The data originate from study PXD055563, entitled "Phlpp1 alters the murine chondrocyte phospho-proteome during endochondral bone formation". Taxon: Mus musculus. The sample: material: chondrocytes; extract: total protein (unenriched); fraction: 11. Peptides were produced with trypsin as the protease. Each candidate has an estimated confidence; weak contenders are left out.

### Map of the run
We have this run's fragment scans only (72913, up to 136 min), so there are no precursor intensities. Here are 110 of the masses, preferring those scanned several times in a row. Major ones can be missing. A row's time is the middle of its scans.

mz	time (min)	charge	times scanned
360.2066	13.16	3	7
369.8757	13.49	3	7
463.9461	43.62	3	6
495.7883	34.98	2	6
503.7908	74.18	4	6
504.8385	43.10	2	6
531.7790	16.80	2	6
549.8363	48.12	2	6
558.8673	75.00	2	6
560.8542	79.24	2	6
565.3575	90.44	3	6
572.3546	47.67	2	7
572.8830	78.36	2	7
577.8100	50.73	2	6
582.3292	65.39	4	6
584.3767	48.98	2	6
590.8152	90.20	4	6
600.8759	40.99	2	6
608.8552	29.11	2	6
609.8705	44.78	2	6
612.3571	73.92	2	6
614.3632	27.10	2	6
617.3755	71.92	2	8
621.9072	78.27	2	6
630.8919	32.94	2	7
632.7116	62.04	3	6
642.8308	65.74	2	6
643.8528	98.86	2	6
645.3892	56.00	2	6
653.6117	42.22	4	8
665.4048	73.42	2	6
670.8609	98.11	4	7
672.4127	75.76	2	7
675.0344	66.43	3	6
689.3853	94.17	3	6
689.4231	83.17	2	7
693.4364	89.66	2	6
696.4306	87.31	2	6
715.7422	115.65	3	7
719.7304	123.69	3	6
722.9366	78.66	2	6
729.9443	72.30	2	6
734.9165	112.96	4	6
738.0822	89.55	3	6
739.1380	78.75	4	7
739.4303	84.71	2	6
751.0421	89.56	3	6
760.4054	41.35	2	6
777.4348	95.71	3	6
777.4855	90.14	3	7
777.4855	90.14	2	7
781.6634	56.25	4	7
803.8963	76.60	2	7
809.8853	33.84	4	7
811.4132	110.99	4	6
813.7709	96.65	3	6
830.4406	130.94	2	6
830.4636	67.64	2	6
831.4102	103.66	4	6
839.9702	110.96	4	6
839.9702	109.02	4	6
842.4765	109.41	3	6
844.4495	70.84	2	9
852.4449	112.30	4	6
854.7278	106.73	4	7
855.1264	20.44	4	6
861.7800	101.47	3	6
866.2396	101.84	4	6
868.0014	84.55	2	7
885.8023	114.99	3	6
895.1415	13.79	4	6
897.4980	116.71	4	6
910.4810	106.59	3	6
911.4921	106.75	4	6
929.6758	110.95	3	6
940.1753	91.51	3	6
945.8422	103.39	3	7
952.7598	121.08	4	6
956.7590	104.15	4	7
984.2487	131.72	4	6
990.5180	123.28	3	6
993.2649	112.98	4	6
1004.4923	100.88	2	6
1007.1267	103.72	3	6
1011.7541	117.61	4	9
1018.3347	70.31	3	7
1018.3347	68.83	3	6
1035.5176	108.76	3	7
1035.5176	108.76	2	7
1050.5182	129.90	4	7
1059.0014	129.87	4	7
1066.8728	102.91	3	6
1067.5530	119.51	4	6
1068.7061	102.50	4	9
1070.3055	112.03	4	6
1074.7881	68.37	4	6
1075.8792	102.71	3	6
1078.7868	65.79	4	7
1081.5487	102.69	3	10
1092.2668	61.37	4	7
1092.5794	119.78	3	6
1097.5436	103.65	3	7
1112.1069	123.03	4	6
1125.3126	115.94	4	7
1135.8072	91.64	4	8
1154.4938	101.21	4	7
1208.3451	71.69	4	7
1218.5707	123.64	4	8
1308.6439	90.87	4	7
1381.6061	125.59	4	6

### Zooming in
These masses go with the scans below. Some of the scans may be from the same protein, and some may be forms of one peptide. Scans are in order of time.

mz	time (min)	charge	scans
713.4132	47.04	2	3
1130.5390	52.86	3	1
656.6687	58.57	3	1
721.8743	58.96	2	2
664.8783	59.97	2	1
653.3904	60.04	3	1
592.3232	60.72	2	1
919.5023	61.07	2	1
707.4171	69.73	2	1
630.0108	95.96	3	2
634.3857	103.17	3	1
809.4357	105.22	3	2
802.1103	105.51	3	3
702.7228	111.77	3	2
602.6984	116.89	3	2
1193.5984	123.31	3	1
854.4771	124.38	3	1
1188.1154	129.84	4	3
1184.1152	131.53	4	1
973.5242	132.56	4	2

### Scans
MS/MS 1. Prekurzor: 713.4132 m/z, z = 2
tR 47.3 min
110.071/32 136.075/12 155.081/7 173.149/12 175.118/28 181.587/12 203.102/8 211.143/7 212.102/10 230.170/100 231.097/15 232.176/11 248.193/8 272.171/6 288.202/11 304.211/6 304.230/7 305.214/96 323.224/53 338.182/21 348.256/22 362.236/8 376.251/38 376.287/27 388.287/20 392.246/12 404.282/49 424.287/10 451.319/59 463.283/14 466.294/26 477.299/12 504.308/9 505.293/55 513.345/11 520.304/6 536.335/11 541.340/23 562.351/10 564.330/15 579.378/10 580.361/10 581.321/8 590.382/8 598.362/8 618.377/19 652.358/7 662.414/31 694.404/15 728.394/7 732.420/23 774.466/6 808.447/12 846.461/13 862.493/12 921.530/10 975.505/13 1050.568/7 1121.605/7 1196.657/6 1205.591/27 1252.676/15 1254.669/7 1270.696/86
Best hit: [+304.2071]-AELNNEK[+304.2071]
Probability: 99%
Other possibilities: -
From: AP-2 complex subunit beta (Ap2b1, Q9DBG3)
Ions assigned:
110.071/32[unknown] 136.075/12[unknown] 155.081/7[unknown] 173.149/12[unknown] 175.118/28[unknown] 181.587/12[unknown] 203.102/8[unknown] 211.143/7[unknown] 212.102/10[unknown] 230.170/100[unknown] 231.097/15[unknown] 232.176/11[unknown] 248.193/8[unknown] 272.171/6[unknown] 288.202/11[unknown] 304.211/6[unknown] 304.230/7[unknown] 305.214/96[cleaved tag] 323.224/53[unknown] 338.182/21[unknown] 348.256/22[a1] 362.236/8[unknown] 376.251/38[b1] 376.287/27[unknown] 388.287/20[unknown] 392.246/12[unknown] 404.282/49[unknown] 424.287/10[unknown] 451.319/59[y1] 463.283/14[unknown] 466.294/26[unknown] 477.299/12[a2] 504.308/9[unknown] 505.293/55[b2] 513.345/11[unknown] 520.304/6[unknown] 536.335/11[unknown] 541.340/23[unknown] 562.351/10[y2-H2O] 564.330/15[unknown] 579.378/10[unknown] 580.361/10[y2] 581.321/8[unknown] 590.382/8[a3] 598.362/8[unknown] 618.377/19[b3] 652.358/7[unknown] 662.414/31[unknown] 694.404/15[y3] 728.394/7[unknown] 732.420/23[b4] 774.466/6[unknown] 808.447/12[y4] 846.461/13[b5] 862.493/12[unknown] 921.530/10[y5] 975.505/13[b6] 1050.568/7[y6] 1121.605/7[unknown] 1196.657/6[unknown] 1205.591/27[unknown] 1252.676/15[unknown] 1254.669/7[unknown] 1270.696/86[unknown]

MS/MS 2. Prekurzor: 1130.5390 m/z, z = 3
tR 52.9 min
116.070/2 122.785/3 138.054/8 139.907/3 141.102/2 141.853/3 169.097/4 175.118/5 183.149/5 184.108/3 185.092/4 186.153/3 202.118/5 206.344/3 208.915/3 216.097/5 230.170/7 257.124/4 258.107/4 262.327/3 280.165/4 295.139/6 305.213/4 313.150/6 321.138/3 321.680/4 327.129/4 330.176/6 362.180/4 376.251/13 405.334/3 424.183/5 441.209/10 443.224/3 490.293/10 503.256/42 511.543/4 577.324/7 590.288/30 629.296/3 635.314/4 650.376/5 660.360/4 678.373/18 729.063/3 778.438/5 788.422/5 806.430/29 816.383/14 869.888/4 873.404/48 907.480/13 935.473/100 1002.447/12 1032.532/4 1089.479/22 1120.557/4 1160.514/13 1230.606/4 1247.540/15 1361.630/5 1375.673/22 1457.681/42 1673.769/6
Best hit: [+304.2071]-ANSTQEPSQQPASSGASPLSASEGPESPGSSR
Probability: 99%
Other possibilities: -
From: PDZ and LIM domain protein 5 (Pdlim5, Q8CI51)
Ions assigned:
116.070/2[unknown] 122.785/3[unknown] 138.054/8[unknown] 139.907/3[unknown] 141.102/2[internal PA-CO] 141.853/3[unknown] 169.097/4[internal PA] 175.118/5[y1] 183.149/5[unknown] 184.108/3[unknown] 185.092/4[internal PS] 186.153/3[unknown] 202.118/5[unknown] 206.344/3[unknown] 208.915/3[unknown] 216.097/5[internal SQ] 230.170/7[unknown] 257.124/4[internal QQ] 258.107/4[internal QE] 262.327/3[unknown] 280.165/4[unknown] 295.139/6[internal PSQ-H2O] 305.213/4[cleaved tag] 313.150/6[internal PSQ] 321.138/3[unknown] 321.680/4[unknown] 327.129/4[unknown] 330.176/6[unknown] 362.180/4[unknown] 376.251/13[b1] 405.334/3[unknown] 424.183/5[unknown] 441.209/10[internal PSQQ] 443.224/3[unknown] 490.293/10[b2] 503.256/42[y5] 511.543/4[unknown] 577.324/7[b3] 590.288/30[y6] 629.296/3[unknown] 635.314/4[unknown] 650.376/5[a4] 660.360/4[b4-H2O] 678.373/18[b4] 729.063/3[unknown] 778.438/5[a5] 788.422/5[b5-H2O] 806.430/29[b5] 816.383/14[y8] 869.888/4[unknown] 873.404/48[y9] 907.480/13[a6] 935.473/100[b6] 1002.447/12[y10] 1032.532/4[b7] 1089.479/22[y11] 1120.557/4[unknown] 1160.514/13[y12] 1230.606/4[unknown] 1247.540/15[y13] 1361.630/5[unknown] 1375.673/22[b10] 1457.681/42[y15] 1673.769/6[unknown]

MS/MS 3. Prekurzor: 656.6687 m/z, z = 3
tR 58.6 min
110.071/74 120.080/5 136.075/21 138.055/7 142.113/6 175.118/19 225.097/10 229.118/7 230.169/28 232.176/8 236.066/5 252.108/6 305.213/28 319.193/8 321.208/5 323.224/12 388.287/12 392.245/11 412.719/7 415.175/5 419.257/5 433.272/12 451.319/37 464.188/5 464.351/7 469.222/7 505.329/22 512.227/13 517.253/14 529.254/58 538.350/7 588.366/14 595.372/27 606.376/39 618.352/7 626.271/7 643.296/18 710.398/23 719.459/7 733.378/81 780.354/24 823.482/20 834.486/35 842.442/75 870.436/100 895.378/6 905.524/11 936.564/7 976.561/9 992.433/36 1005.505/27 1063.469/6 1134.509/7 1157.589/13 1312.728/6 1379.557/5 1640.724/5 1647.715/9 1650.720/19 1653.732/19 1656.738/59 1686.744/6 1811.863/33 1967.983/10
Best hit: [+304.2071]-SLTLDAAPDHNPPC[+57.0215]R
Probability: 99%
Other possibilities: -
From: Next to BRCA1 gene 1 protein (Nbr1, P97432)
Ions assigned:
110.071/74[immonium H] 120.080/5[unknown] 136.075/21[unknown] 138.055/7[unknown] 142.113/6[unknown] 175.118/19[y1] 225.097/10[unknown] 229.118/7[unknown] 230.169/28[unknown] 232.176/8[unknown] 236.066/5[unknown] 252.108/6[unknown] 305.213/28[cleaved tag] 319.193/8[unknown] 321.208/5[unknown] 323.224/12[unknown] 388.287/12[unknown] 392.245/11[b1] 412.719/7[unknown] 415.175/5[y3-NH3] 419.257/5[unknown] 433.272/12[unknown] 451.319/37[unknown] 464.188/5[internal PDHN] 464.351/7[unknown] 469.222/7[unknown] 505.329/22[b2] 512.227/13[y4-NH3] 517.253/14[unknown] 529.254/58[y4] 538.350/7[unknown] 588.366/14[b3-H2O] 595.372/27[unknown] 606.376/39[b3] 618.352/7[unknown] 626.271/7[y5-NH3] 643.296/18[y5] 710.398/23[unknown] 719.459/7[b4] 733.378/81[unknown] 780.354/24[y6] 823.482/20[unknown] 834.486/35[b5] 842.442/75[unknown] 870.436/100[unknown] 895.378/6[y7] 905.524/11[b6] 936.564/7[unknown] 976.561/9[b7] 992.433/36[y8] 1005.505/27[unknown] 1063.469/6[y9] 1134.509/7[y10] 1157.589/13[unknown] 1312.728/6[unknown] 1379.557/5[unknown] 1640.724/5[unknown] 1647.715/9[unknown] 1650.720/19[unknown] 1653.732/19[unknown] 1656.738/59[unknown] 1686.744/6[unknown] 1811.863/33[unknown] 1967.983/10[precursor]

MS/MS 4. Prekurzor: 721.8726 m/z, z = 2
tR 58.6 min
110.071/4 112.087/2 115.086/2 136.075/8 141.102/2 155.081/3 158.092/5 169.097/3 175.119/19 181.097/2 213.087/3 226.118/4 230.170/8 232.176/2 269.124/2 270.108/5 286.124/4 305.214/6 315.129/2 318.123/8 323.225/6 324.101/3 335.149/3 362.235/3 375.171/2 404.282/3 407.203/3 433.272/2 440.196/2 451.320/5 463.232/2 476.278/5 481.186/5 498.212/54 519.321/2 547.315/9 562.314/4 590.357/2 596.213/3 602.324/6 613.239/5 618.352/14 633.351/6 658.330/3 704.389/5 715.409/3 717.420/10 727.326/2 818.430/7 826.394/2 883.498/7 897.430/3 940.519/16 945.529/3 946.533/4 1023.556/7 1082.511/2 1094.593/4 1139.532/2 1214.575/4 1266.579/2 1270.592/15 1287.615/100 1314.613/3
Best hit: [+304.2071]-GNAAVLDYC[+57.0215]R
Probability: 99%
Other possibilities: -
From: ER membrane protein complex subunit 6 (Emc6, Q9CQW0)
Ions assigned:
110.071/4[unknown] 112.087/2[immonium R-NH3] 115.086/2[unknown] 136.075/8[immonium Y] 141.102/2[unknown] 155.081/3[unknown] 158.092/5[y1-NH3] 169.097/3[unknown] 175.119/19[y1] 181.097/2[unknown] 213.087/3[unknown] 226.118/4[unknown] 230.170/8[unknown] 232.176/2[unknown] 269.124/2[unknown] 270.108/5[unknown] 286.124/4[unknown] 305.214/6[cleaved tag] 315.129/2[unknown] 318.123/8[y2-NH3] 323.225/6[unknown] 324.101/3[unknown] 335.149/3[y2] 362.235/3[b1] 375.171/2[unknown] 404.282/3[unknown] 407.203/3[unknown] 433.272/2[unknown] 440.196/2[unknown] 451.320/5[unknown] 463.232/2[unknown] 476.278/5[b2] 481.186/5[y3-NH3] 498.212/54[y3] 519.321/2[a3] 547.315/9[b3] 562.314/4[unknown] 590.357/2[a4] 596.213/3[y4-NH3] 602.324/6[unknown] 613.239/5[y4] 618.352/14[b4] 633.351/6[unknown] 658.330/3[unknown] 704.389/5[unknown] 715.409/3[unknown] 717.420/10[b5] 727.326/2[unknown] 818.430/7[unknown] 826.394/2[unknown] 883.498/7[unknown] 897.430/3[unknown] 940.519/16[unknown] 945.529/3[b7] 946.533/4[unknown] 1023.556/7[unknown] 1082.511/2[unknown] 1094.593/4[unknown] 1139.532/2[unknown] 1214.575/4[unknown] 1266.579/2[unknown] 1270.592/15[unknown] 1287.615/100[unknown] 1314.613/3[unknown]

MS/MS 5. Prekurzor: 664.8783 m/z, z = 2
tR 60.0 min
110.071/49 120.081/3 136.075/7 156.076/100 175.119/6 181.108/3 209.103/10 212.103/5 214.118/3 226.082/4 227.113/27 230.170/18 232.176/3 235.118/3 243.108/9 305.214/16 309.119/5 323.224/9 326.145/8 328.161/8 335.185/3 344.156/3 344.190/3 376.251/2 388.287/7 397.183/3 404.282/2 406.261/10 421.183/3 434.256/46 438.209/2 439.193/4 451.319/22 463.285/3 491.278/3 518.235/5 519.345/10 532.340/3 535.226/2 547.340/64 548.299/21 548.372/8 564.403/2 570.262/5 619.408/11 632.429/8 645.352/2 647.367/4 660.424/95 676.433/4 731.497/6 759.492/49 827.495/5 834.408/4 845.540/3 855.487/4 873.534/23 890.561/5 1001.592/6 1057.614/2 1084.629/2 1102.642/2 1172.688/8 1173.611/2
Best hit: [+304.2071]-EILVNQTAH
Probability: 99%
Other possibilities: -
From: SEC24 homolog D, COPII coat complex component (Sec24d, Q6NXL1)
Ions assigned:
110.071/49[immonium H] 120.081/3[unknown] 136.075/7[unknown] 156.076/100[y1] 175.119/6[unknown] 181.108/3[unknown] 209.103/10[y2-H2O] 212.103/5[unknown] 214.118/3[internal VN] 226.082/4[unknown] 227.113/27[y2] 230.170/18[unknown] 232.176/3[unknown] 235.118/3[unknown] 243.108/9[internal NQ] 305.214/16[cleaved tag] 309.119/5[unknown] 323.224/9[unknown] 326.145/8[internal NQT-H2O] 328.161/8[y3] 335.185/3[unknown] 344.156/3[internal NQT] 344.190/3[unknown] 376.251/2[unknown] 388.287/7[unknown] 397.183/3[unknown] 404.282/2[unknown] 406.261/10[a1] 421.183/3[unknown] 434.256/46[b1] 438.209/2[y4-H2O] 439.193/4[y4-NH3] 451.319/22[unknown] 463.285/3[unknown] 491.278/3[unknown] 518.235/5[unknown] 519.345/10[a2] 532.340/3[unknown] 535.226/2[unknown] 547.340/64[b2] 548.299/21[unknown] 548.372/8[unknown] 564.403/2[unknown] 570.262/5[y5] 619.408/11[unknown] 632.429/8[a3] 645.352/2[unknown] 647.367/4[unknown] 660.424/95[b3] 676.433/4[unknown] 731.497/6[a4] 759.492/49[b4] 827.495/5[unknown] 834.408/4[unknown] 845.540/3[a5] 855.487/4[unknown] 873.534/23[b5] 890.561/5[unknown] 1001.592/6[b6] 1057.614/2[unknown] 1084.629/2[b7-H2O] 1102.642/2[b7] 1172.688/8[unknown] 1173.611/2[unknown]

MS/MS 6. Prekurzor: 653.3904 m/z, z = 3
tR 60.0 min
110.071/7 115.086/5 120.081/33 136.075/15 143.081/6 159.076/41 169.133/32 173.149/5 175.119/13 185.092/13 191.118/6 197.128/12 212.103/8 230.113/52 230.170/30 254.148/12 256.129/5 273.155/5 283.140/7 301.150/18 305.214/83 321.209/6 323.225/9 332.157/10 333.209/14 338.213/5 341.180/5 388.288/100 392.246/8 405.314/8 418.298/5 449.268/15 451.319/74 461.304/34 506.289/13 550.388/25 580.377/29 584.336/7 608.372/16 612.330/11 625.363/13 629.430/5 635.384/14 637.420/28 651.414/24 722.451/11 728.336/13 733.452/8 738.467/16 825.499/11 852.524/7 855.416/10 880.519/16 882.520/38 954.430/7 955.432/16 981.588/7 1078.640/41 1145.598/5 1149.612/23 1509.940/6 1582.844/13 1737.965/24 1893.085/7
Best hit: SAAAFK[+304.2071]PVGSTSVK[+304.2071]
Probability: 99%
Other possibilities: -
From: PDZ and LIM domain protein 5 (Pdlim5, Q8CI51)
Ions assigned:
110.071/7[unknown] 115.086/5[unknown] 120.081/33[immonium F] 136.075/15[unknown] 143.081/6[unknown] 159.076/41[b2] 169.133/32[unknown] 173.149/5[unknown] 175.119/13[unknown] 185.092/13[unknown] 191.118/6[unknown] 197.128/12[unknown] 212.103/8[b3-H2O] 230.113/52[b3] 230.170/30[unknown] 254.148/12[internal PVG] 256.129/5[unknown] 273.155/5[a4] 283.140/7[b4-H2O] 301.150/18[b4] 305.214/83[cleaved tag] 321.209/6[unknown] 323.225/9[unknown] 332.157/10[unknown] 333.209/14[unknown] 338.213/5[unknown] 341.180/5[internal PVGS] 388.288/100[unknown] 392.246/8[unknown] 405.314/8[unknown] 418.298/5[unknown] 449.268/15[unknown] 451.319/74[y1] 461.304/34[unknown] 506.289/13[unknown] 550.388/25[y2] 580.377/29[unknown] 584.336/7[unknown] 608.372/16[unknown] 612.330/11[unknown] 625.363/13[unknown] 629.430/5[internal K[+304.2071]PV] 635.384/14[unknown] 637.420/28[y3] 651.414/24[internal AFK[+304.2071]] 722.451/11[internal AAFK[+304.2071]] 728.336/13[unknown] 733.452/8[unknown] 738.467/16[y4] 825.499/11[y5] 852.524/7[a6] 855.416/10[unknown] 880.519/16[b6] 882.520/38[y6] 954.430/7[unknown] 955.432/16[unknown] 981.588/7[y7] 1078.640/41[y8] 1145.598/5[unknown] 1149.612/23[unknown] 1509.940/6[unknown] 1582.844/13[unknown] 1737.965/24[unknown] 1893.085/7[unknown]

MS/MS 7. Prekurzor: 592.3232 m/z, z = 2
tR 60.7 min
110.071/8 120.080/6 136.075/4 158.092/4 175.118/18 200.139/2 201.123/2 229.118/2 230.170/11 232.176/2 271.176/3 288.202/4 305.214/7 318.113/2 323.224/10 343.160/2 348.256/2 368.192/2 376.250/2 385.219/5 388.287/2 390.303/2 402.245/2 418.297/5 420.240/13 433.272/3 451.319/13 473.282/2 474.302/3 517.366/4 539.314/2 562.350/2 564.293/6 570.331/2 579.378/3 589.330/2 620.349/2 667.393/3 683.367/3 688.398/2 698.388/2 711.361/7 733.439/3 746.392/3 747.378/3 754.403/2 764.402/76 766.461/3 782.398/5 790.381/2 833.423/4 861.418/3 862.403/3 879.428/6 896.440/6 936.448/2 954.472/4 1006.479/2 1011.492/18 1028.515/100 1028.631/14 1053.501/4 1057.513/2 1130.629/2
Best hit: [+304.2071]-N[+0.9840]GSFANLR
Probability: 99%
Other possibilities: -
From: Spermine synthase (Sms, P97355)
Ions assigned:
110.071/8[unknown] 120.080/6[immonium F] 136.075/4[unknown] 158.092/4[y1-NH3] 175.118/18[y1] 200.139/2[unknown] 201.123/2[unknown] 229.118/2[unknown] 230.170/11[unknown] 232.176/2[unknown] 271.176/3[y2-NH3] 288.202/4[y2] 305.214/7[cleaved tag] 318.113/2[unknown] 323.224/10[unknown] 343.160/2[unknown] 348.256/2[unknown] 368.192/2[unknown] 376.250/2[unknown] 385.219/5[y3-NH3] 388.287/2[unknown] 390.303/2[unknown] 402.245/2[y3] 418.297/5[unknown] 420.240/13[b1] 433.272/3[unknown] 451.319/13[unknown] 473.282/2[y4] 474.302/3[unknown] 517.366/4[unknown] 539.314/2[unknown] 562.350/2[unknown] 564.293/6[b3] 570.331/2[unknown] 579.378/3[unknown] 589.330/2[unknown] 620.349/2[y5] 667.393/3[unknown] 683.367/3[a4] 688.398/2[unknown] 698.388/2[unknown] 711.361/7[b4] 733.439/3[unknown] 746.392/3[y7-H2O] 747.378/3[y7-NH3] 754.403/2[a5] 764.402/76[y7] 766.461/3[unknown] 782.398/5[b5] 790.381/2[unknown] 833.423/4[unknown] 861.418/3[unknown] 862.403/3[unknown] 879.428/6[unknown] 896.440/6[b6] 936.448/2[unknown] 954.472/4[unknown] 1006.479/2[unknown] 1011.492/18[unknown] 1028.515/100[unknown] 1028.631/14[unknown] 1053.501/4[unknown] 1057.513/2[unknown] 1130.629/2[unknown]

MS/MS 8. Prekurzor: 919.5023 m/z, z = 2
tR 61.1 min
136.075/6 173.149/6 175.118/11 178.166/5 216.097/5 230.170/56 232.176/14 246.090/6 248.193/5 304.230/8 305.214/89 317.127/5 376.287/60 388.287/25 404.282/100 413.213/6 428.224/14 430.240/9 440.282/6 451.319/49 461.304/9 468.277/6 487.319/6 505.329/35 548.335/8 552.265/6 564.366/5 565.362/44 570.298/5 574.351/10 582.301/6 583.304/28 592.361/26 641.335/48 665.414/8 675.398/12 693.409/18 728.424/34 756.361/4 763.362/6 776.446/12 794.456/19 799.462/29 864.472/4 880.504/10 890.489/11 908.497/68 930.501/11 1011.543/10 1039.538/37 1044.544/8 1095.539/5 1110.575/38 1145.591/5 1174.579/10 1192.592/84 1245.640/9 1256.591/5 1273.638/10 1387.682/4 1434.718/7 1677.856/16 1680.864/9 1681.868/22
Best hit: [+304.2071]-VTSTTNMAYNK[+304.2071]
Probability: 99%
Other possibilities: -
From: PDZ and LIM domain protein 5 (Pdlim5, Q8CI51)
Ions assigned:
136.075/6[immonium Y] 173.149/6[unknown] 175.118/11[unknown] 178.166/5[unknown] 216.097/5[internal TN] 230.170/56[unknown] 232.176/14[unknown] 246.090/6[internal NM] 248.193/5[unknown] 304.230/8[unknown] 305.214/89[cleaved tag] 317.127/5[internal NMA] 376.287/60[a1] 388.287/25[unknown] 404.282/100[b1] 413.213/6[unknown] 428.224/14[unknown] 430.240/9[unknown] 440.282/6[unknown] 451.319/49[y1] 461.304/9[unknown] 468.277/6[unknown] 487.319/6[b2-H2O] 505.329/35[b2] 548.335/8[y2-NH3] 552.265/6[unknown] 564.366/5[a3] 565.362/44[y2] 570.298/5[unknown] 574.351/10[b3-H2O] 582.301/6[unknown] 583.304/28[unknown] 592.361/26[b3] 641.335/48[unknown] 665.414/8[a4] 675.398/12[b4-H2O] 693.409/18[b4] 728.424/34[y3] 756.361/4[unknown] 763.362/6[unknown] 776.446/12[b5-H2O] 794.456/19[b5] 799.462/29[y4] 864.472/4[unknown] 880.504/10[a6] 890.489/11[b6-H2O] 908.497/68[b6] 930.501/11[y5] 1011.543/10[a7] 1039.538/37[b7] 1044.544/8[y6] 1095.539/5[unknown] 1110.575/38[b8] 1145.591/5[y7] 1174.579/10[unknown] 1192.592/84[unknown] 1245.640/9[a9] 1256.591/5[unknown] 1273.638/10[b9] 1387.682/4[b10] 1434.718/7[y10] 1677.856/16[unknown] 1680.864/9[unknown] 1681.868/22[unknown]

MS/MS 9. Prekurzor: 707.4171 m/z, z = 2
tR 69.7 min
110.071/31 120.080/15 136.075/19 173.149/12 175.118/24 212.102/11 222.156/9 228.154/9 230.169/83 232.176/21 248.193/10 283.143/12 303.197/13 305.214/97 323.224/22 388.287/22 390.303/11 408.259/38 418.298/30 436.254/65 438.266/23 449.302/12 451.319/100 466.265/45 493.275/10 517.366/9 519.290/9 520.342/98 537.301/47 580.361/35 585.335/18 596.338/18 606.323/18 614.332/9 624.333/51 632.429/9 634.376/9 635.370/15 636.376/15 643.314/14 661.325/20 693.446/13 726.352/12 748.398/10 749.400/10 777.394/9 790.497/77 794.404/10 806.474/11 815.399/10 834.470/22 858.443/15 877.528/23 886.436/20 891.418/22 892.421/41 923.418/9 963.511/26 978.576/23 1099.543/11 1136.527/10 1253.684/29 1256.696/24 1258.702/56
Best hit: [+304.2071]-MTSPLEK[+304.2071]
Probability: 99%
Other possibilities: -
From: NAD-dependent malic enzyme, mitochondrial (Me2, Q99KE1)
Ions assigned:
110.071/31[unknown] 120.080/15[unknown] 136.075/19[unknown] 173.149/12[unknown] 175.118/24[unknown] 212.102/11[unknown] 222.156/9[unknown] 228.154/9[unknown] 230.169/83[unknown] 232.176/21[unknown] 248.193/10[unknown] 283.143/12[unknown] 303.197/13[unknown] 305.214/97[cleaved tag] 323.224/22[unknown] 388.287/22[unknown] 390.303/11[unknown] 408.259/38[a1] 418.298/30[unknown] 436.254/65[b1] 438.266/23[unknown] 449.302/12[unknown] 451.319/100[y1] 466.265/45[unknown] 493.275/10[unknown] 517.366/9[unknown] 519.290/9[b2-H2O] 520.342/98[unknown] 537.301/47[b2] 580.361/35[y2] 585.335/18[unknown] 596.338/18[a3] 606.323/18[b3-H2O] 614.332/9[unknown] 624.333/51[b3] 632.429/9[unknown] 634.376/9[unknown] 635.370/15[unknown] 636.376/15[unknown] 643.314/14[unknown] 661.325/20[unknown] 693.446/13[y3] 726.352/12[unknown] 748.398/10[unknown] 749.400/10[unknown] 777.394/9[unknown] 790.497/77[y4] 794.404/10[unknown] 806.474/11[a5] 815.399/10[unknown] 834.470/22[b5] 858.443/15[unknown] 877.528/23[y5] 886.436/20[unknown] 891.418/22[unknown] 892.421/41[unknown] 923.418/9[unknown] 963.511/26[b6] 978.576/23[y6] 1099.543/11[unknown] 1136.527/10[unknown] 1253.684/29[unknown] 1256.696/24[unknown] 1258.702/56[unknown]

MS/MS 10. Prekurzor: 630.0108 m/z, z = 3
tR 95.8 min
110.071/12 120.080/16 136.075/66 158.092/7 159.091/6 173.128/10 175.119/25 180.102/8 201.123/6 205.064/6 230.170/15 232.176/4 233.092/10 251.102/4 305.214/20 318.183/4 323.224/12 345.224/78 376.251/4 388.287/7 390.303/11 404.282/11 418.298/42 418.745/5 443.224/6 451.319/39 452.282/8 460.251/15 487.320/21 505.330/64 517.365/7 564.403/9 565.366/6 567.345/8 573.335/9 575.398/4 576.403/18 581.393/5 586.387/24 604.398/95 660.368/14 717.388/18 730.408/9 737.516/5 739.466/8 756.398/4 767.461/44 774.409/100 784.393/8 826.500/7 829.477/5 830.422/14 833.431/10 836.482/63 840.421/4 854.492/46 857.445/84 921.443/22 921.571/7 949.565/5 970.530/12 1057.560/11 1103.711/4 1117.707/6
Best hit: [+304.2071]-ISVYSIM[+15.9949]GGSIDGLR
Probability: 99%
Other possibilities: -
From: Protein transport protein Sec31A (Sec31a, Q3UPL0)
Ions assigned:
110.071/12[unknown] 120.080/16[unknown] 136.075/66[immonium Y] 158.092/7[y1-NH3] 159.091/6[unknown] 173.128/10[internal SI-CO] 175.119/25[y1] 180.102/8[unknown] 201.123/6[internal SI] 205.064/6[internal M[+15.9949]G] 230.170/15[unknown] 232.176/4[unknown] 233.092/10[internal YS-H2O] 251.102/4[internal YS] 305.214/20[cleaved tag] 318.183/4[unknown] 323.224/12[unknown] 345.224/78[y3] 376.251/4[unknown] 388.287/7[unknown] 390.303/11[a1] 404.282/11[unknown] 418.298/42[b1] 418.745/5[unknown] 443.224/6[y4-NH3] 451.319/39[unknown] 452.282/8[unknown] 460.251/15[y4] 487.320/21[b2-H2O] 505.330/64[b2] 517.365/7[unknown] 564.403/9[unknown] 565.366/6[unknown] 567.345/8[unknown] 573.335/9[y5] 575.398/4[unknown] 576.403/18[a3] 581.393/5[unknown] 586.387/24[b3-H2O] 604.398/95[b3] 660.368/14[y6] 717.388/18[y7] 730.408/9[unknown] 737.516/5[unknown] 739.466/8[a4] 756.398/4[y8-H2O] 767.461/44[b4] 774.409/100[y8] 784.393/8[unknown] 826.500/7[a5] 829.477/5[unknown] 830.422/14[unknown] 833.431/10[unknown] 836.482/63[b5-H2O] 840.421/4[unknown] 854.492/46[b5] 857.445/84[y9-CH4SO] 921.443/22[y9] 921.571/7[unknown] 949.565/5[b6-H2O] 970.530/12[y10-CH4SO] 1057.560/11[y11-CH4SO] 1103.711/4[unknown] 1117.707/6[unknown]

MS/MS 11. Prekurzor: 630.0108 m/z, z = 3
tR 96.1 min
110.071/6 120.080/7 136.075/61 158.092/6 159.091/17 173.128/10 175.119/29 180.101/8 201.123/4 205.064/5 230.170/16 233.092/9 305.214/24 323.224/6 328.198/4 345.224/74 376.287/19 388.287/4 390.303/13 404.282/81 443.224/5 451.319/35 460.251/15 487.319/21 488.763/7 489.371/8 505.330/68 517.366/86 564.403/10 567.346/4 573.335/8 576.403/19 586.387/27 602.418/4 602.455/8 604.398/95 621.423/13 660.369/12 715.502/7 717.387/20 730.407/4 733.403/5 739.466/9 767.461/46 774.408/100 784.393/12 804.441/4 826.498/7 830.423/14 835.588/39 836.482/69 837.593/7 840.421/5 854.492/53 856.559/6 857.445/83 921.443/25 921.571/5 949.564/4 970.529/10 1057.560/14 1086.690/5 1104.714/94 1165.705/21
The same precursor as scan 10 and at about the same time. The peaks in common include scan 10's y1, y3, y4, y5, y6, y7, y8 and y9.
Best hit: [+304.2071]-ISVYSIM[+15.9949]GGSIDGLR
Probability: 99%
Other possibilities: -
From: Protein transport protein Sec31A (Sec31a, Q3UPL0)
Ions assigned:
110.071/6[unknown] 120.080/7[unknown] 136.075/61[immonium Y] 158.092/6[y1-NH3] 159.091/17[unknown] 173.128/10[internal SI-CO] 175.119/29[y1] 180.101/8[unknown] 201.123/4[internal SI] 205.064/5[internal M[+15.9949]G] 230.170/16[unknown] 233.092/9[unknown] 305.214/24[cleaved tag] 323.224/6[unknown] 328.198/4[y3-NH3] 345.224/74[y3] 376.287/19[unknown] 388.287/4[unknown] 390.303/13[a1] 404.282/81[unknown] 443.224/5[y4-NH3] 451.319/35[unknown] 460.251/15[y4] 487.319/21[b2-H2O] 488.763/7[unknown] 489.371/8[unknown] 505.330/68[b2] 517.366/86[unknown] 564.403/10[unknown] 567.346/4[unknown] 573.335/8[y5] 576.403/19[a3] 586.387/27[b3-H2O] 602.418/4[unknown] 602.455/8[unknown] 604.398/95[b3] 621.423/13[unknown] 660.369/12[y6] 715.502/7[unknown] 717.387/20[y7] 730.407/4[unknown] 733.403/5[unknown] 739.466/9[a4] 767.461/46[b4] 774.408/100[y8] 784.393/12[unknown] 804.441/4[unknown] 826.498/7[a5] 830.423/14[unknown] 835.588/39[unknown] 836.482/69[b5-H2O] 837.593/7[unknown] 840.421/5[unknown] 854.492/53[b5] 856.559/6[unknown] 857.445/83[y9-CH4SO] 921.443/25[y9] 921.571/5[unknown] 949.564/4[b6-H2O] 970.529/10[y10-CH4SO] 1057.560/14[y11-CH4SO] 1086.690/5[unknown] 1104.714/94[unknown] 1165.705/21[unknown]

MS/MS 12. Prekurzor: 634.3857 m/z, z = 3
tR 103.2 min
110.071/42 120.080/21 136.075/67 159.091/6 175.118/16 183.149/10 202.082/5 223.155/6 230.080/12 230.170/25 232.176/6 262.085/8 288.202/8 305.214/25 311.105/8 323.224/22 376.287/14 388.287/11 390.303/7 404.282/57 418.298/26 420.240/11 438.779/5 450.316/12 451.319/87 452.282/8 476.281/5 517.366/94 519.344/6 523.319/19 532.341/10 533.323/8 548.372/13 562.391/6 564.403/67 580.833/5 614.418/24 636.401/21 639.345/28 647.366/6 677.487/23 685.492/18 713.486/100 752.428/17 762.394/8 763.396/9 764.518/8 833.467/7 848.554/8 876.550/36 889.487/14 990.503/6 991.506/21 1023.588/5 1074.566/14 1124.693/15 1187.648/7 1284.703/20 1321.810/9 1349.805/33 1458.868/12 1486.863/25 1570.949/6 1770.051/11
Best hit: [+304.2071]-VLPVYM[+15.9949]NSLLK[+304.2071]
Probability: 99%
Other possibilities: -
From: SEC24 homolog D, COPII coat complex component (Sec24d, Q6NXL1)
Ions assigned:
110.071/42[unknown] 120.080/21[unknown] 136.075/67[immonium Y] 159.091/6[unknown] 175.118/16[unknown] 183.149/10[unknown] 202.082/5[internal NS] 223.155/6[unknown] 230.080/12[unknown] 230.170/25[unknown] 232.176/6[unknown] 262.085/8[internal M[+15.9949]N] 288.202/8[unknown] 305.214/25[cleaved tag] 311.105/8[internal YM[+15.9949]] 323.224/22[unknown] 376.287/14[a1] 388.287/11[unknown] 390.303/7[unknown] 404.282/57[b1] 418.298/26[unknown] 420.240/11[unknown] 438.779/5[unknown] 450.316/12[unknown] 451.319/87[y1] 452.282/8[unknown] 476.281/5[unknown] 517.366/94[b2] 519.344/6[unknown] 523.319/19[unknown] 532.341/10[unknown] 533.323/8[unknown] 548.372/13[unknown] 562.391/6[unknown] 564.403/67[y2] 580.833/5[unknown] 614.418/24[b3] 636.401/21[unknown] 639.345/28[unknown] 647.366/6[unknown] 677.487/23[y3] 685.492/18[a4] 713.486/100[b4] 752.428/17[unknown] 762.394/8[unknown] 763.396/9[unknown] 764.518/8[y4] 833.467/7[unknown] 848.554/8[a5] 876.550/36[b5] 889.487/14[unknown] 990.503/6[unknown] 991.506/21[unknown] 1023.588/5[b6] 1074.566/14[unknown] 1124.693/15[unknown] 1187.648/7[unknown] 1284.703/20[unknown] 1321.810/9[unknown] 1349.805/33[unknown] 1458.868/12[unknown] 1486.863/25[unknown] 1570.949/6[unknown] 1770.051/11[unknown]

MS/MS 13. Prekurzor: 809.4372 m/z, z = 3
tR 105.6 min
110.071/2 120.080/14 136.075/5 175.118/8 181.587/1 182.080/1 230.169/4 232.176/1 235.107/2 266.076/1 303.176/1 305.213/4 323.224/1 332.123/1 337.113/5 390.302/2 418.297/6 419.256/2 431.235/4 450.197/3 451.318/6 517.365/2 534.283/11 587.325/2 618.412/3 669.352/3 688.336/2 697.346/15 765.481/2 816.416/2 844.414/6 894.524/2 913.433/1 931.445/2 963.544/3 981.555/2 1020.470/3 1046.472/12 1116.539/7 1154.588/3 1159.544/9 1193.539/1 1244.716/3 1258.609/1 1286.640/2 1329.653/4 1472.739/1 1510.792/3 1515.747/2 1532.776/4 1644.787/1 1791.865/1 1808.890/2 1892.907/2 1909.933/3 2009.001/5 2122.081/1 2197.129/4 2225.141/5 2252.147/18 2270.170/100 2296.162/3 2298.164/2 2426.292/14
Best hit: unassigned

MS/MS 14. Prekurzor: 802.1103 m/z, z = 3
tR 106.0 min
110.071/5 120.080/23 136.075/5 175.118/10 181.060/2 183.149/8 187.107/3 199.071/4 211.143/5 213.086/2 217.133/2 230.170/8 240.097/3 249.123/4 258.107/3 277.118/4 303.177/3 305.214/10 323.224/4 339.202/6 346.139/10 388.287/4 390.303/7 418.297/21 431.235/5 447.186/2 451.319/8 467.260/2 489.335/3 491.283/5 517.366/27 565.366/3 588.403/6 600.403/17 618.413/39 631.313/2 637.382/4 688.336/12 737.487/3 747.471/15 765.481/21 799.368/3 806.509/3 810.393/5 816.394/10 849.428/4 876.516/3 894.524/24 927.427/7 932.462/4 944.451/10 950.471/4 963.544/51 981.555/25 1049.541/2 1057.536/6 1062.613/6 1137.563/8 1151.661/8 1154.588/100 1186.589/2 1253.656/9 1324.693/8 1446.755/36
Best hit: [+304.2071]-LVTFESVAVPLQQGAEQQR
Probability: 99%
Other possibilities: -
From: Protein transport protein Sec31A (Sec31a, Q3UPL0)
Ions assigned:
110.071/5[unknown] 120.080/23[immonium F] 136.075/5[unknown] 175.118/10[y1] 181.060/2[unknown] 183.149/8[internal PL-CO] 187.107/3[internal SV] 199.071/4[unknown] 211.143/5[internal PL] 213.086/2[unknown] 217.133/2[unknown] 230.170/8[unknown] 240.097/3[internal EQ-H2O] 249.123/4[internal TF] 258.107/3[internal EQ] 277.118/4[internal FE] 303.177/3[y2] 305.214/10[cleaved tag] 323.224/4[unknown] 339.202/6[internal PLQ] 346.139/10[unknown] 388.287/4[unknown] 390.303/7[a1] 418.297/21[b1] 431.235/5[y3] 447.186/2[unknown] 451.319/8[unknown] 467.260/2[internal PLQQ] 489.335/3[unknown] 491.283/5[unknown] 517.366/27[b2] 565.366/3[unknown] 588.403/6[unknown] 600.403/17[b3-H2O] 618.413/39[b3] 631.313/2[y5] 637.382/4[unknown] 688.336/12[y6] 737.487/3[a4] 747.471/15[b4-H2O] 765.481/21[b4] 799.368/3[y7-NH3] 806.509/3[unknown] 810.393/5[unknown] 816.394/10[y7] 849.428/4[unknown] 876.516/3[b5-H2O] 894.524/24[b5] 927.427/7[y8-NH3] 932.462/4[unknown] 944.451/10[y8] 950.471/4[unknown] 963.544/51[b6-H2O] 981.555/25[b6] 1049.541/2[unknown] 1057.536/6[y9] 1062.613/6[b7-H2O] 1137.563/8[y10-NH3] 1151.661/8[b8] 1154.588/100[y10] 1186.589/2[unknown] 1253.656/9[y11] 1324.693/8[y12] 1446.755/36[unknown]

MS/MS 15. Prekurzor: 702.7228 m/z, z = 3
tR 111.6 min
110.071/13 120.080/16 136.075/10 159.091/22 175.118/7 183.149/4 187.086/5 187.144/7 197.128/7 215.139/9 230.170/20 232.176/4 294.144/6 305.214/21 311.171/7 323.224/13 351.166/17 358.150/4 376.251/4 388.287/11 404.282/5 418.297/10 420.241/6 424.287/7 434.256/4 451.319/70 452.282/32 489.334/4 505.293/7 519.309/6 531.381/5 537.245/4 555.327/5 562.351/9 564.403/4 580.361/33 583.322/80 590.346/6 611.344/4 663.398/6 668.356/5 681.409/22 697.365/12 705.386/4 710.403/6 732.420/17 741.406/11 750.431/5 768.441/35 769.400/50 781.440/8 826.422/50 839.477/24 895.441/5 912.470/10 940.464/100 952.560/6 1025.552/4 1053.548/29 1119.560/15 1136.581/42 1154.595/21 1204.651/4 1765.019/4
Best hit: [+304.2071]-FMWGNLTLASTEK[+304.2071]
Probability: 99%
Other possibilities: -
From: Next to BRCA1 gene 1 protein (Nbr1, P97432)
Ions assigned:
110.071/13[unknown] 120.080/16[immonium F] 136.075/10[unknown] 159.091/22[immonium W] 175.118/7[unknown] 183.149/4[unknown] 187.086/5[unknown] 187.144/7[internal LT-CO] 197.128/7[internal LT-H2O] 215.139/9[internal LT] 230.170/20[unknown] 232.176/4[unknown] 294.144/6[unknown] 305.214/21[cleaved tag] 311.171/7[unknown] 323.224/13[unknown] 351.166/17[unknown] 358.150/4[internal WGN] 376.251/4[unknown] 388.287/11[unknown] 404.282/5[unknown] 418.297/10[unknown] 420.241/6[y5(2+)] 424.287/7[a1] 434.256/4[unknown] 451.319/70[y1] 452.282/32[b1] 489.334/4[unknown] 505.293/7[unknown] 519.309/6[unknown] 531.381/5[unknown] 537.245/4[unknown] 555.327/5[a2] 562.351/9[y2-H2O] 564.403/4[unknown] 580.361/33[y2] 583.322/80[b2] 590.346/6[unknown] 611.344/4[unknown] 663.398/6[y3-H2O] 668.356/5[unknown] 681.409/22[y3] 697.365/12[unknown] 705.386/4[unknown] 710.403/6[unknown] 732.420/17[unknown] 741.406/11[a3] 750.431/5[y4-H2O] 768.441/35[y4] 769.400/50[b3] 781.440/8[unknown] 826.422/50[b4] 839.477/24[y5] 895.441/5[unknown] 912.470/10[a5] 940.464/100[b5] 952.560/6[y6] 1025.552/4[a6] 1053.548/29[b6] 1119.560/15[unknown] 1136.581/42[b7-H2O] 1154.595/21[b7] 1204.651/4[unknown] 1765.019/4[unknown]

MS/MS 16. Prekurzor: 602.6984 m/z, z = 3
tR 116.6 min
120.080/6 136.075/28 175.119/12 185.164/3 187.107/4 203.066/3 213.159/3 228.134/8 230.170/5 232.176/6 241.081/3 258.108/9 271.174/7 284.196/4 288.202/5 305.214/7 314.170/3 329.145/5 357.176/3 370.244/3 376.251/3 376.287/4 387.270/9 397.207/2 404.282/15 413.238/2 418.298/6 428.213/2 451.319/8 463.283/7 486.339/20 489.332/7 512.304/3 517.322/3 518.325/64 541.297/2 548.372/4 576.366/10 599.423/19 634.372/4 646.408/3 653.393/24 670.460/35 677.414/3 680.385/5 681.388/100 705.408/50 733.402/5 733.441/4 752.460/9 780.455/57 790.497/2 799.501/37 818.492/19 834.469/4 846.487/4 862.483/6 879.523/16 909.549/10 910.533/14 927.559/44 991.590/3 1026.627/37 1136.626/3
Best hit: [+304.2071]-VNYVVQEAIVVIR
Probability: 99%
Other possibilities: -
From: AP-2 complex subunit beta (Ap2b1, Q9DBG3)
Ions assigned:
120.080/6[unknown] 136.075/28[immonium Y] 175.119/12[y1] 185.164/3[internal IV-CO] 187.107/4[unknown] 203.066/3[unknown] 213.159/3[internal IV] 228.134/8[internal VQ] 230.170/5[unknown] 232.176/6[unknown] 241.081/3[unknown] 258.108/9[internal QE] 271.174/7[y2-NH3] 284.196/4[internal AIV] 288.202/5[y2] 305.214/7[cleaved tag] 314.170/3[internal EAI] 329.145/5[internal QEA] 357.176/3[internal VQE] 370.244/3[y3-NH3] 376.251/3[unknown] 376.287/4[a1] 387.270/9[y3] 397.207/2[unknown] 404.282/15[b1] 413.238/2[internal EAIV] 418.298/6[unknown] 428.213/2[internal VQEA] 451.319/8[unknown] 463.283/7[unknown] 486.339/20[y4] 489.332/7[unknown] 512.304/3[unknown] 517.322/3[unknown] 518.325/64[b2] 541.297/2[unknown] 548.372/4[unknown] 576.366/10[unknown] 599.423/19[y5] 634.372/4[unknown] 646.408/3[unknown] 653.393/24[a3] 670.460/35[y6] 677.414/3[unknown] 680.385/5[unknown] 681.388/100[b3] 705.408/50[unknown] 733.402/5[unknown] 733.441/4[unknown] 752.460/9[a4] 780.455/57[b4] 790.497/2[unknown] 799.501/37[y7] 818.492/19[unknown] 834.469/4[unknown] 846.487/4[unknown] 862.483/6[unknown] 879.523/16[b5] 909.549/10[y8-H2O] 910.533/14[y8-NH3] 927.559/44[y8] 991.590/3[unknown] 1026.627/37[y9] 1136.626/3[b7]

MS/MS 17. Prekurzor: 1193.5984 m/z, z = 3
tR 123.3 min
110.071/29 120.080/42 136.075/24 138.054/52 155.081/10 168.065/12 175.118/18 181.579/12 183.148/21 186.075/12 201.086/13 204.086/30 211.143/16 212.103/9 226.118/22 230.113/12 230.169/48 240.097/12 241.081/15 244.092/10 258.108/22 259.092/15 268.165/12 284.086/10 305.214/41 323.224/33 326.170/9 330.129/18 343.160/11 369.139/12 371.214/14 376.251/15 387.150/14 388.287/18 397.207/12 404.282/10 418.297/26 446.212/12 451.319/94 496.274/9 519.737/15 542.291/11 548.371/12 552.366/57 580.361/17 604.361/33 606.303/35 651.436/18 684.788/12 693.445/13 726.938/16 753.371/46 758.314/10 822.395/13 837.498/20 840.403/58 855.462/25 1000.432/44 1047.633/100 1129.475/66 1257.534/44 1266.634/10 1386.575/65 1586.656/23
Best hit: [+304.2071]-ADDFSC[+57.0215]EQEEAFLLAEEEIPLGEVTK[+304.2071] at M+1
Probability: 99%
Other possibilities: -
From: Next to BRCA1 gene 1 protein (Nbr1, P97432)
Ions assigned:
110.071/29[unknown] 120.080/42[immonium F] 136.075/24[unknown] 138.054/52[unknown] 155.081/10[unknown] 168.065/12[unknown] 175.118/18[unknown] 181.579/12[unknown] 183.148/21[internal IP-CO] 186.075/12[unknown] 201.086/13[internal EA] 204.086/30[unknown] 211.143/16[internal IP] 212.103/9[unknown] 226.118/22[unknown] 230.113/12[internal EQ-CO] 230.169/48[unknown] 240.097/12[internal EQ-H2O] 241.081/15[internal EE-H2O] 244.092/10[unknown] 258.108/22[internal EQ] 259.092/15[internal EE] 268.165/12[internal PLG] 284.086/10[unknown] 305.214/41[cleaved tag] 323.224/33[unknown] 326.170/9[unknown] 330.129/18[internal EEA] 343.160/11[unknown] 369.139/12[internal EQE-H2O] 371.214/14[unknown] 376.251/15[b1] 387.150/14[internal EQE] 388.287/18[unknown] 397.207/12[internal PLGE] 404.282/10[unknown] 418.297/26[unknown] 446.212/12[unknown] 451.319/94[y1] 496.274/9[internal PLGEV] 519.737/15[unknown] 542.291/11[unknown] 548.371/12[unknown] 552.366/57[y2] 580.361/17[unknown] 604.361/33[unknown] 606.303/35[b3] 651.436/18[y3] 684.788/12[unknown] 693.445/13[unknown] 726.938/16[unknown] 753.371/46[b4] 758.314/10[unknown] 822.395/13[b5-H2O] 837.498/20[y5] 840.403/58[b5] 855.462/25[unknown] 1000.432/44[b6] 1047.633/100[y7] 1129.475/66[b7] 1257.534/44[b8] 1266.634/10[unknown] 1386.575/65[b9] 1586.656/23[b11]

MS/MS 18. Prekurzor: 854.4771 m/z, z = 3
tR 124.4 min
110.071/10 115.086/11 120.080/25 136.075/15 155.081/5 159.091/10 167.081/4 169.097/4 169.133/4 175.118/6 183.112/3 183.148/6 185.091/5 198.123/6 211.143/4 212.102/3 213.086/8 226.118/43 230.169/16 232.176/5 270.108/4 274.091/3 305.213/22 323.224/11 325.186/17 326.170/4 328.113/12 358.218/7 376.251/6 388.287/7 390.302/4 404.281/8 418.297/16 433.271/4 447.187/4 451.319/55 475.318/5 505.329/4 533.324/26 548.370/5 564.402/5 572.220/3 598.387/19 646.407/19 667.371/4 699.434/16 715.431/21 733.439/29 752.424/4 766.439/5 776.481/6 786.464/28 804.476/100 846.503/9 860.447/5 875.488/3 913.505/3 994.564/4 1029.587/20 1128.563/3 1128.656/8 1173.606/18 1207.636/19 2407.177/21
Best hit: [+304.2071]-LDISAPQVIFPDDFTFK[+304.2071]
Probability: 99%
Other possibilities: -
From: Vacuolar protein sorting 13D (Vps13d, B1ART2)
Ions assigned:
110.071/10[unknown] 115.086/11[unknown] 120.080/25[immonium F] 136.075/15[unknown] 155.081/5[unknown] 159.091/10[unknown] 167.081/4[unknown] 169.097/4[internal AP] 169.133/4[unknown] 175.118/6[unknown] 183.112/3[unknown] 183.148/6[unknown] 185.091/5[internal PD-CO] 198.123/6[internal PQ-CO] 211.143/4[unknown] 212.102/3[unknown] 213.086/8[internal PD] 226.118/43[internal PQ] 230.169/16[unknown] 232.176/5[unknown] 270.108/4[unknown] 274.091/3[unknown] 305.213/22[cleaved tag] 323.224/11[unknown] 325.186/17[internal PQV] 326.170/4[unknown] 328.113/12[internal PDD] 358.218/7[unknown] 376.251/6[unknown] 388.287/7[unknown] 390.302/4[a1] 404.281/8[unknown] 418.297/16[b1] 433.271/4[unknown] 447.187/4[unknown] 451.319/55[y1] 475.318/5[unknown] 505.329/4[a2] 533.324/26[b2] 548.370/5[unknown] 564.402/5[unknown] 572.220/3[unknown] 598.387/19[y2] 646.407/19[b3] 667.371/4[unknown] 699.434/16[y3] 715.431/21[b4-H2O] 733.439/29[b4] 752.424/4[unknown] 766.439/5[unknown] 776.481/6[a5] 786.464/28[b5-H2O] 804.476/100[b5] 846.503/9[y4] 860.447/5[unknown] 875.488/3[unknown] 913.505/3[unknown] 994.564/4[unknown] 1029.587/20[b7] 1128.563/3[unknown] 1128.656/8[b8] 1173.606/18[y7] 1207.636/19[unknown] 2407.177/21[unknown]

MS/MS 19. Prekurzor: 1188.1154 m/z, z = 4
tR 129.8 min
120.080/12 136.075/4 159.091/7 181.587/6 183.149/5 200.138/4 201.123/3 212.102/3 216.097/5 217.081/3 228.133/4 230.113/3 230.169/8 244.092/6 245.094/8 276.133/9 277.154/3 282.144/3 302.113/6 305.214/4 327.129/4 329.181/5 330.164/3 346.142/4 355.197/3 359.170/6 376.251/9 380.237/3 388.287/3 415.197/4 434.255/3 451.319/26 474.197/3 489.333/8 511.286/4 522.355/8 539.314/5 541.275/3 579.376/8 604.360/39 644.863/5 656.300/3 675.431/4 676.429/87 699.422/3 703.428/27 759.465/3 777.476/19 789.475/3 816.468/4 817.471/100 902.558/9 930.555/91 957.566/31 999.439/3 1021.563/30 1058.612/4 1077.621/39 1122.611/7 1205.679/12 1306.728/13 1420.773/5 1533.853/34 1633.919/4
Best hit: [+304.2071]-ALDVNIFQTNLVASGANESEIYIWDLNNFATPM[+15.9949]TPGAK[+304.2071]
Probability: 90%
Other possibilities: -
From: Protein transport protein Sec31A (Sec31a, Q3UPL0)
Ions assigned:
120.080/12[immonium F] 136.075/4[immonium Y] 159.091/7[immonium W] 181.587/6[unknown] 183.149/5[unknown] 200.138/4[internal NI-CO] 201.123/3[unknown] 212.102/3[internal QT-H2O] 216.097/5[internal TN] 217.081/3[internal ES] 228.133/4[internal NI] 230.113/3[internal QT] 230.169/8[unknown] 244.092/6[internal NE] 245.094/8[internal PM[+15.9949]] 276.133/9[internal FQ] 277.154/3[internal IY] 282.144/3[unknown] 302.113/6[internal WD] 305.214/4[cleaved tag] 327.129/4[unknown] 329.181/5[internal TNL] 330.164/3[internal SEI] 346.142/4[internal TPM[+15.9949]] 355.197/3[unknown] 359.170/6[unknown] 376.251/9[b1] 380.237/3[y5-H2O(2+)] 388.287/3[unknown] 415.197/4[internal IWD] 434.255/3[unknown] 451.319/26[y1] 474.197/3[unknown] 489.333/8[b2] 511.286/4[y7(2+)] 522.355/8[y2] 539.314/5[unknown] 541.275/3[unknown] 579.376/8[y3] 604.360/39[b3] 644.863/5[unknown] 656.300/3[unknown] 675.431/4[a4] 676.429/87[y4] 699.422/3[unknown] 703.428/27[b4] 759.465/3[y5-H2O] 777.476/19[y5] 789.475/3[a5] 816.468/4[unknown] 817.471/100[b5] 902.558/9[a6] 930.555/91[b6] 957.566/31[y7-CH4SO] 999.439/3[unknown] 1021.563/30[y7] 1058.612/4[y8-CH4SO] 1077.621/39[b7] 1122.611/7[y8] 1205.679/12[b8] 1306.728/13[b9] 1420.773/5[b10] 1533.853/34[b11] 1633.919/4[unknown]

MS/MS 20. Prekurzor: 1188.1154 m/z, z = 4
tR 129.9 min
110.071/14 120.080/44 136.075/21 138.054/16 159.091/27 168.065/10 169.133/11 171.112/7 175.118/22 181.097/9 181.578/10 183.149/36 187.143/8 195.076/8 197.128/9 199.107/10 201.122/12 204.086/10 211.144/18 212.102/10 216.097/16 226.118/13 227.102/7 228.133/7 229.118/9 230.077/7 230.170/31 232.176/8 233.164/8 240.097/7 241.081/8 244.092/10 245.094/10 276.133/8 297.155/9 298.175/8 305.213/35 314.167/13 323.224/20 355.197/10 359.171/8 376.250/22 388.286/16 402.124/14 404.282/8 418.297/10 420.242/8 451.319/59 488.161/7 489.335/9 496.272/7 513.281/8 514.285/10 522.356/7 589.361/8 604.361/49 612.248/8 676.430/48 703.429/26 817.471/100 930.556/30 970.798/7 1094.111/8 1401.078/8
The same precursor as scan 19 and at about the same time. The peaks in common include scan 19's b2, b3, b4, b5, b6, y1, y2 and y4.
Best hit: [+304.2071]-ALDVNIFQTNLVASGANESEIYIWDLNNFATPM[+15.9949]TPGAK[+304.2071]
Probability: 60%
Other possibilities: none of these (40%)
From: Protein transport protein Sec31A (Sec31a, Q3UPL0), if the peptide is right
Ions assigned:
110.071/14[unknown] 120.080/44[immonium F] 136.075/21[immonium Y] 138.054/16[unknown] 159.091/27[immonium W] 168.065/10[unknown] 169.133/11[unknown] 171.112/7[internal VA] 175.118/22[unknown] 181.097/9[internal TP-H2O] 181.578/10[unknown] 183.149/36[unknown] 187.143/8[unknown] 195.076/8[unknown] 197.128/9[unknown] 199.107/10[internal TP] 201.122/12[internal LD-CO] 204.086/10[unknown] 211.144/18[unknown] 212.102/10[unknown] 216.097/16[internal TN] 226.118/13[internal PGA] 227.102/7[unknown] 228.133/7[internal NI] 229.118/9[internal LD] 230.077/7[unknown] 230.170/31[unknown] 232.176/8[unknown] 233.164/8[unknown] 240.097/7[unknown] 241.081/8[unknown] 244.092/10[internal NE] 245.094/10[internal PM[+15.9949]] 276.133/8[internal FQ] 297.155/9[unknown] 298.175/8[unknown] 305.213/35[cleaved tag] 314.167/13[unknown] 323.224/20[unknown] 355.197/10[unknown] 359.171/8[unknown] 376.250/22[b1] 388.286/16[unknown] 402.124/14[unknown] 404.282/8[unknown] 418.297/10[unknown] 420.242/8[unknown] 451.319/59[y1] 488.161/7[unknown] 489.335/9[b2] 496.272/7[unknown] 513.281/8[unknown] 514.285/10[unknown] 522.356/7[y2] 589.361/8[unknown] 604.361/49[b3] 612.248/8[unknown] 676.430/48[y4] 703.429/26[b4] 817.471/100[b5] 930.556/30[b6] 970.798/7[unknown] 1094.111/8[unknown] 1401.078/8[unknown]

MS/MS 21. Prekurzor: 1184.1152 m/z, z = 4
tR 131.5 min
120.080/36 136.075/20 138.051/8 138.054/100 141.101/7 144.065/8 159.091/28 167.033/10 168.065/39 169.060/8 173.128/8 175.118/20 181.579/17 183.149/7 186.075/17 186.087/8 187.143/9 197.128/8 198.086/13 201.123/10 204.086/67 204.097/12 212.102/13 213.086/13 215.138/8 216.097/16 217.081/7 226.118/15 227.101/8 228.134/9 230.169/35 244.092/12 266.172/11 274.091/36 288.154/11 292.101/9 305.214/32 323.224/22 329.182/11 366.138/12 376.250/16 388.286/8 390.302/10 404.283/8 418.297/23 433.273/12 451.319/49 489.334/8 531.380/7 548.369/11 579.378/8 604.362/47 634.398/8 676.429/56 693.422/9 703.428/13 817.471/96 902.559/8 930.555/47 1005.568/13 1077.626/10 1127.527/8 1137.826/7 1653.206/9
Compared with scan 19, this peptide measures about 16.00 Da lighter. Shared peaks include scan 19's b3, b4, b5, b6, b7, y1, y3 and y4. Moved by the same mass: that scan's y7 to 1005.568.
Best hit: [+304.2071]-ALDVNIFQTNLVASGANESEIYIWDLNNFATPMTPGAK[+304.2071]
Probability: 90%
Other possibilities: -
From: Protein transport protein Sec31A (Sec31a, Q3UPL0)
Ions assigned:
120.080/36[immonium F] 136.075/20[immonium Y] 138.051/8[unknown] 138.054/100[unknown] 141.101/7[unknown] 144.065/8[unknown] 159.091/28[immonium W] 167.033/10[unknown] 168.065/39[unknown] 169.060/8[unknown] 173.128/8[unknown] 175.118/20[unknown] 181.579/17[unknown] 183.149/7[unknown] 186.075/17[unknown] 186.087/8[unknown] 187.143/9[unknown] 197.128/8[unknown] 198.086/13[internal ASG-H2O] 201.123/10[unknown] 204.086/67[unknown] 204.097/12[unknown] 212.102/13[unknown] 213.086/13[unknown] 215.138/8[unknown] 216.097/16[internal ASG] 217.081/7[unknown] 226.118/15[internal PGA] 227.101/8[unknown] 228.134/9[unknown] 230.169/35[unknown] 244.092/12[unknown] 266.172/11[unknown] 274.091/36[unknown] 288.154/11[unknown] 292.101/9[unknown] 305.214/32[cleaved tag] 323.224/22[unknown] 329.182/11[internal TNL] 366.138/12[unknown] 376.250/16[b1] 388.286/8[unknown] 390.302/10[unknown] 404.283/8[unknown] 418.297/23[unknown] 433.273/12[unknown] 451.319/49[y1] 489.334/8[b2] 531.380/7[unknown] 548.369/11[unknown] 579.378/8[y3] 604.362/47[b3] 634.398/8[unknown] 676.429/56[y4] 693.422/9[unknown] 703.428/13[b4] 817.471/96[b5] 902.559/8[a6] 930.555/47[b6] 1005.568/13[y7] 1077.626/10[b7] 1127.527/8[unknown] 1137.826/7[unknown] 1653.206/9[unknown]

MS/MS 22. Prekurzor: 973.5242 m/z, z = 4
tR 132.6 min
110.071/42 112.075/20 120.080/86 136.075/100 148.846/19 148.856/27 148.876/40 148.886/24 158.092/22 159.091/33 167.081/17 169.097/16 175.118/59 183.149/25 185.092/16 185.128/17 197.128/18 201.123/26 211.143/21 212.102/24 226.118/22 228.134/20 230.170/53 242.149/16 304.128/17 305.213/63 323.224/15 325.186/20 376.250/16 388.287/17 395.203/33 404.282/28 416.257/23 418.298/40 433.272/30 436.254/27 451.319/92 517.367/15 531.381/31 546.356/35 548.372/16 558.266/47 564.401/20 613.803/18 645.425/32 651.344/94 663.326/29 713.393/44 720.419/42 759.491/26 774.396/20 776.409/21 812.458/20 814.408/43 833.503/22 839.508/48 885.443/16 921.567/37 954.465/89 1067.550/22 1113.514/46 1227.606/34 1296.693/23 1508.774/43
Best hit: [+304.2071]-MSQYASLLAAQGSIAAALAFLPDNTNQPNIVQLR
Probability: 90%
Other possibilities: -
From: Protein transport protein Sec31A (Sec31a, Q3UPL0)
Ions assigned:
110.071/42[unknown] 112.075/20[unknown] 120.080/86[immonium F] 136.075/100[immonium Y] 148.846/19[unknown] 148.856/27[unknown] 148.876/40[unknown] 148.886/24[unknown] 158.092/22[y1-NH3] 159.091/33[unknown] 167.081/17[unknown] 169.097/16[unknown] 175.118/59[y1] 183.149/25[unknown] 185.092/16[unknown] 185.128/17[unknown] 197.128/18[unknown] 201.123/26[unknown] 211.143/21[unknown] 212.102/24[unknown] 226.118/22[unknown] 228.134/20[unknown] 230.170/53[unknown] 242.149/16[unknown] 304.128/17[unknown] 305.213/63[cleaved tag] 323.224/15[unknown] 325.186/20[internal PNI] 376.250/16[unknown] 388.287/17[unknown] 395.203/33[unknown] 404.282/28[unknown] 416.257/23[y3] 418.298/40[unknown] 433.272/30[unknown] 436.254/27[b1] 451.319/92[unknown] 517.367/15[unknown] 531.381/31[unknown] 546.356/35[unknown] 548.372/16[unknown] 558.266/47[unknown] 564.401/20[unknown] 613.803/18[unknown] 645.425/32[unknown] 651.344/94[b3] 663.326/29[unknown] 713.393/44[unknown] 720.419/42[unknown] 759.491/26[unknown] 774.396/20[unknown] 776.409/21[unknown] 812.458/20[unknown] 814.408/43[b4] 833.503/22[unknown] 839.508/48[y7] 885.443/16[b5] 921.567/37[unknown] 954.465/89[b6-H2O] 1067.550/22[b7-H2O] 1113.514/46[unknown] 1227.606/34[unknown] 1296.693/23[y11] 1508.774/43[y13]

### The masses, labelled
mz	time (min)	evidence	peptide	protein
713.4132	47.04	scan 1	[+304.2071]-AELNNEK[+304.2071]	Ap2b1
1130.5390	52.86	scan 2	[+304.2071]-ANSTQEPSQQPASSGASPLSASEGPESPGSSR	Pdlim5
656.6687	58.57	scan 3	[+304.2071]-SLTLDAAPDHNPPC[+57.0215]R	Nbr1
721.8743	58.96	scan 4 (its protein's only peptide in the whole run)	[+304.2071]-GNAAVLDYC[+57.0215]R	Emc6 (rests on one peptide)
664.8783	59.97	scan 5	[+304.2071]-EILVNQTAH	Sec24d
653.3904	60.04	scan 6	SAAAFK[+304.2071]PVGSTSVK[+304.2071]	Pdlim5
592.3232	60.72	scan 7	[+304.2071]-N[+0.9840]GSFANLR	Sms
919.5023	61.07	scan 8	[+304.2071]-VTSTTNMAYNK[+304.2071]	Pdlim5
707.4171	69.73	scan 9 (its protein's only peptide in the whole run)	[+304.2071]-MTSPLEK[+304.2071]	Me2 (rests on one peptide)
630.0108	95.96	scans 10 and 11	[+304.2071]-ISVYSIM[+15.9949]GGSIDGLR	Sec31a
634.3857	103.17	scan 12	[+304.2071]-VLPVYM[+15.9949]NSLLK[+304.2071]	Sec24d
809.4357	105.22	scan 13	not assigned	-
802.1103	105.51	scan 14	[+304.2071]-LVTFESVAVPLQQGAEQQR	Sec31a
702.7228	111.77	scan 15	[+304.2071]-FMWGNLTLASTEK[+304.2071]	Nbr1
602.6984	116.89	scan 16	[+304.2071]-VNYVVQEAIVVIR	Ap2b1
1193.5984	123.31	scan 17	[+304.2071]-ADDFSC[+57.0215]EQEEAFLLAEEEIPLGEVTK[+304.2071] at M+1	Nbr1
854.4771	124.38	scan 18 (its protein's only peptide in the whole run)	[+304.2071]-LDISAPQVIFPDDFTFK[+304.2071]	Vps13d (rests on one peptide)
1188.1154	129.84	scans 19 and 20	[+304.2071]-ALDVNIFQTNLVASGANESEIYIWDLNNFATPM[+15.9949]TPGAK[+304.2071]	Sec31a
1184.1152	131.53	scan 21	[+304.2071]-ALDVNIFQTNLVASGANESEIYIWDLNNFATPMTPGAK[+304.2071]	Sec31a
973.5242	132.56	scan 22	[+304.2071]-MSQYASLLAAQGSIAAALAFLPDNTNQPNIVQLR	Sec31a

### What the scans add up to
- Scans 1 and 16: 2 peptides of AP-2 complex subunit beta (Ap2b1, Q9DBG3). These scans cover residues 20-26 and 403-415 of its 937 residues.
- Scans 2, 6 and 8: 3 peptides of PDZ and LIM domain protein 5 (Pdlim5, Q8CI51). These scans cover residues 117-127, 306-337 and 345-358 of its 591 residues.
- Scans 3, 15 and 17: 3 peptides of Next to BRCA1 gene 1 protein (Nbr1, P97432). These scans cover residues 415-427, 501-526 and 657-671 of its 988 residues.
- Scans 5 and 12: 2 peptides of SEC24 homolog D, COPII coat complex component (Sec24d, Q6NXL1). These scans cover residues 807-815 and 841-851 of its 1032 residues.
- Scans 10, 11, 14, 19, 21 and 22: 4 peptides of Protein transport protein Sec31A (Sec31a, Q3UPL0). These scans cover residues 127-164, 328-342, 404-422 and 749-782 of its 1230 residues. Scan 20 may belong here too.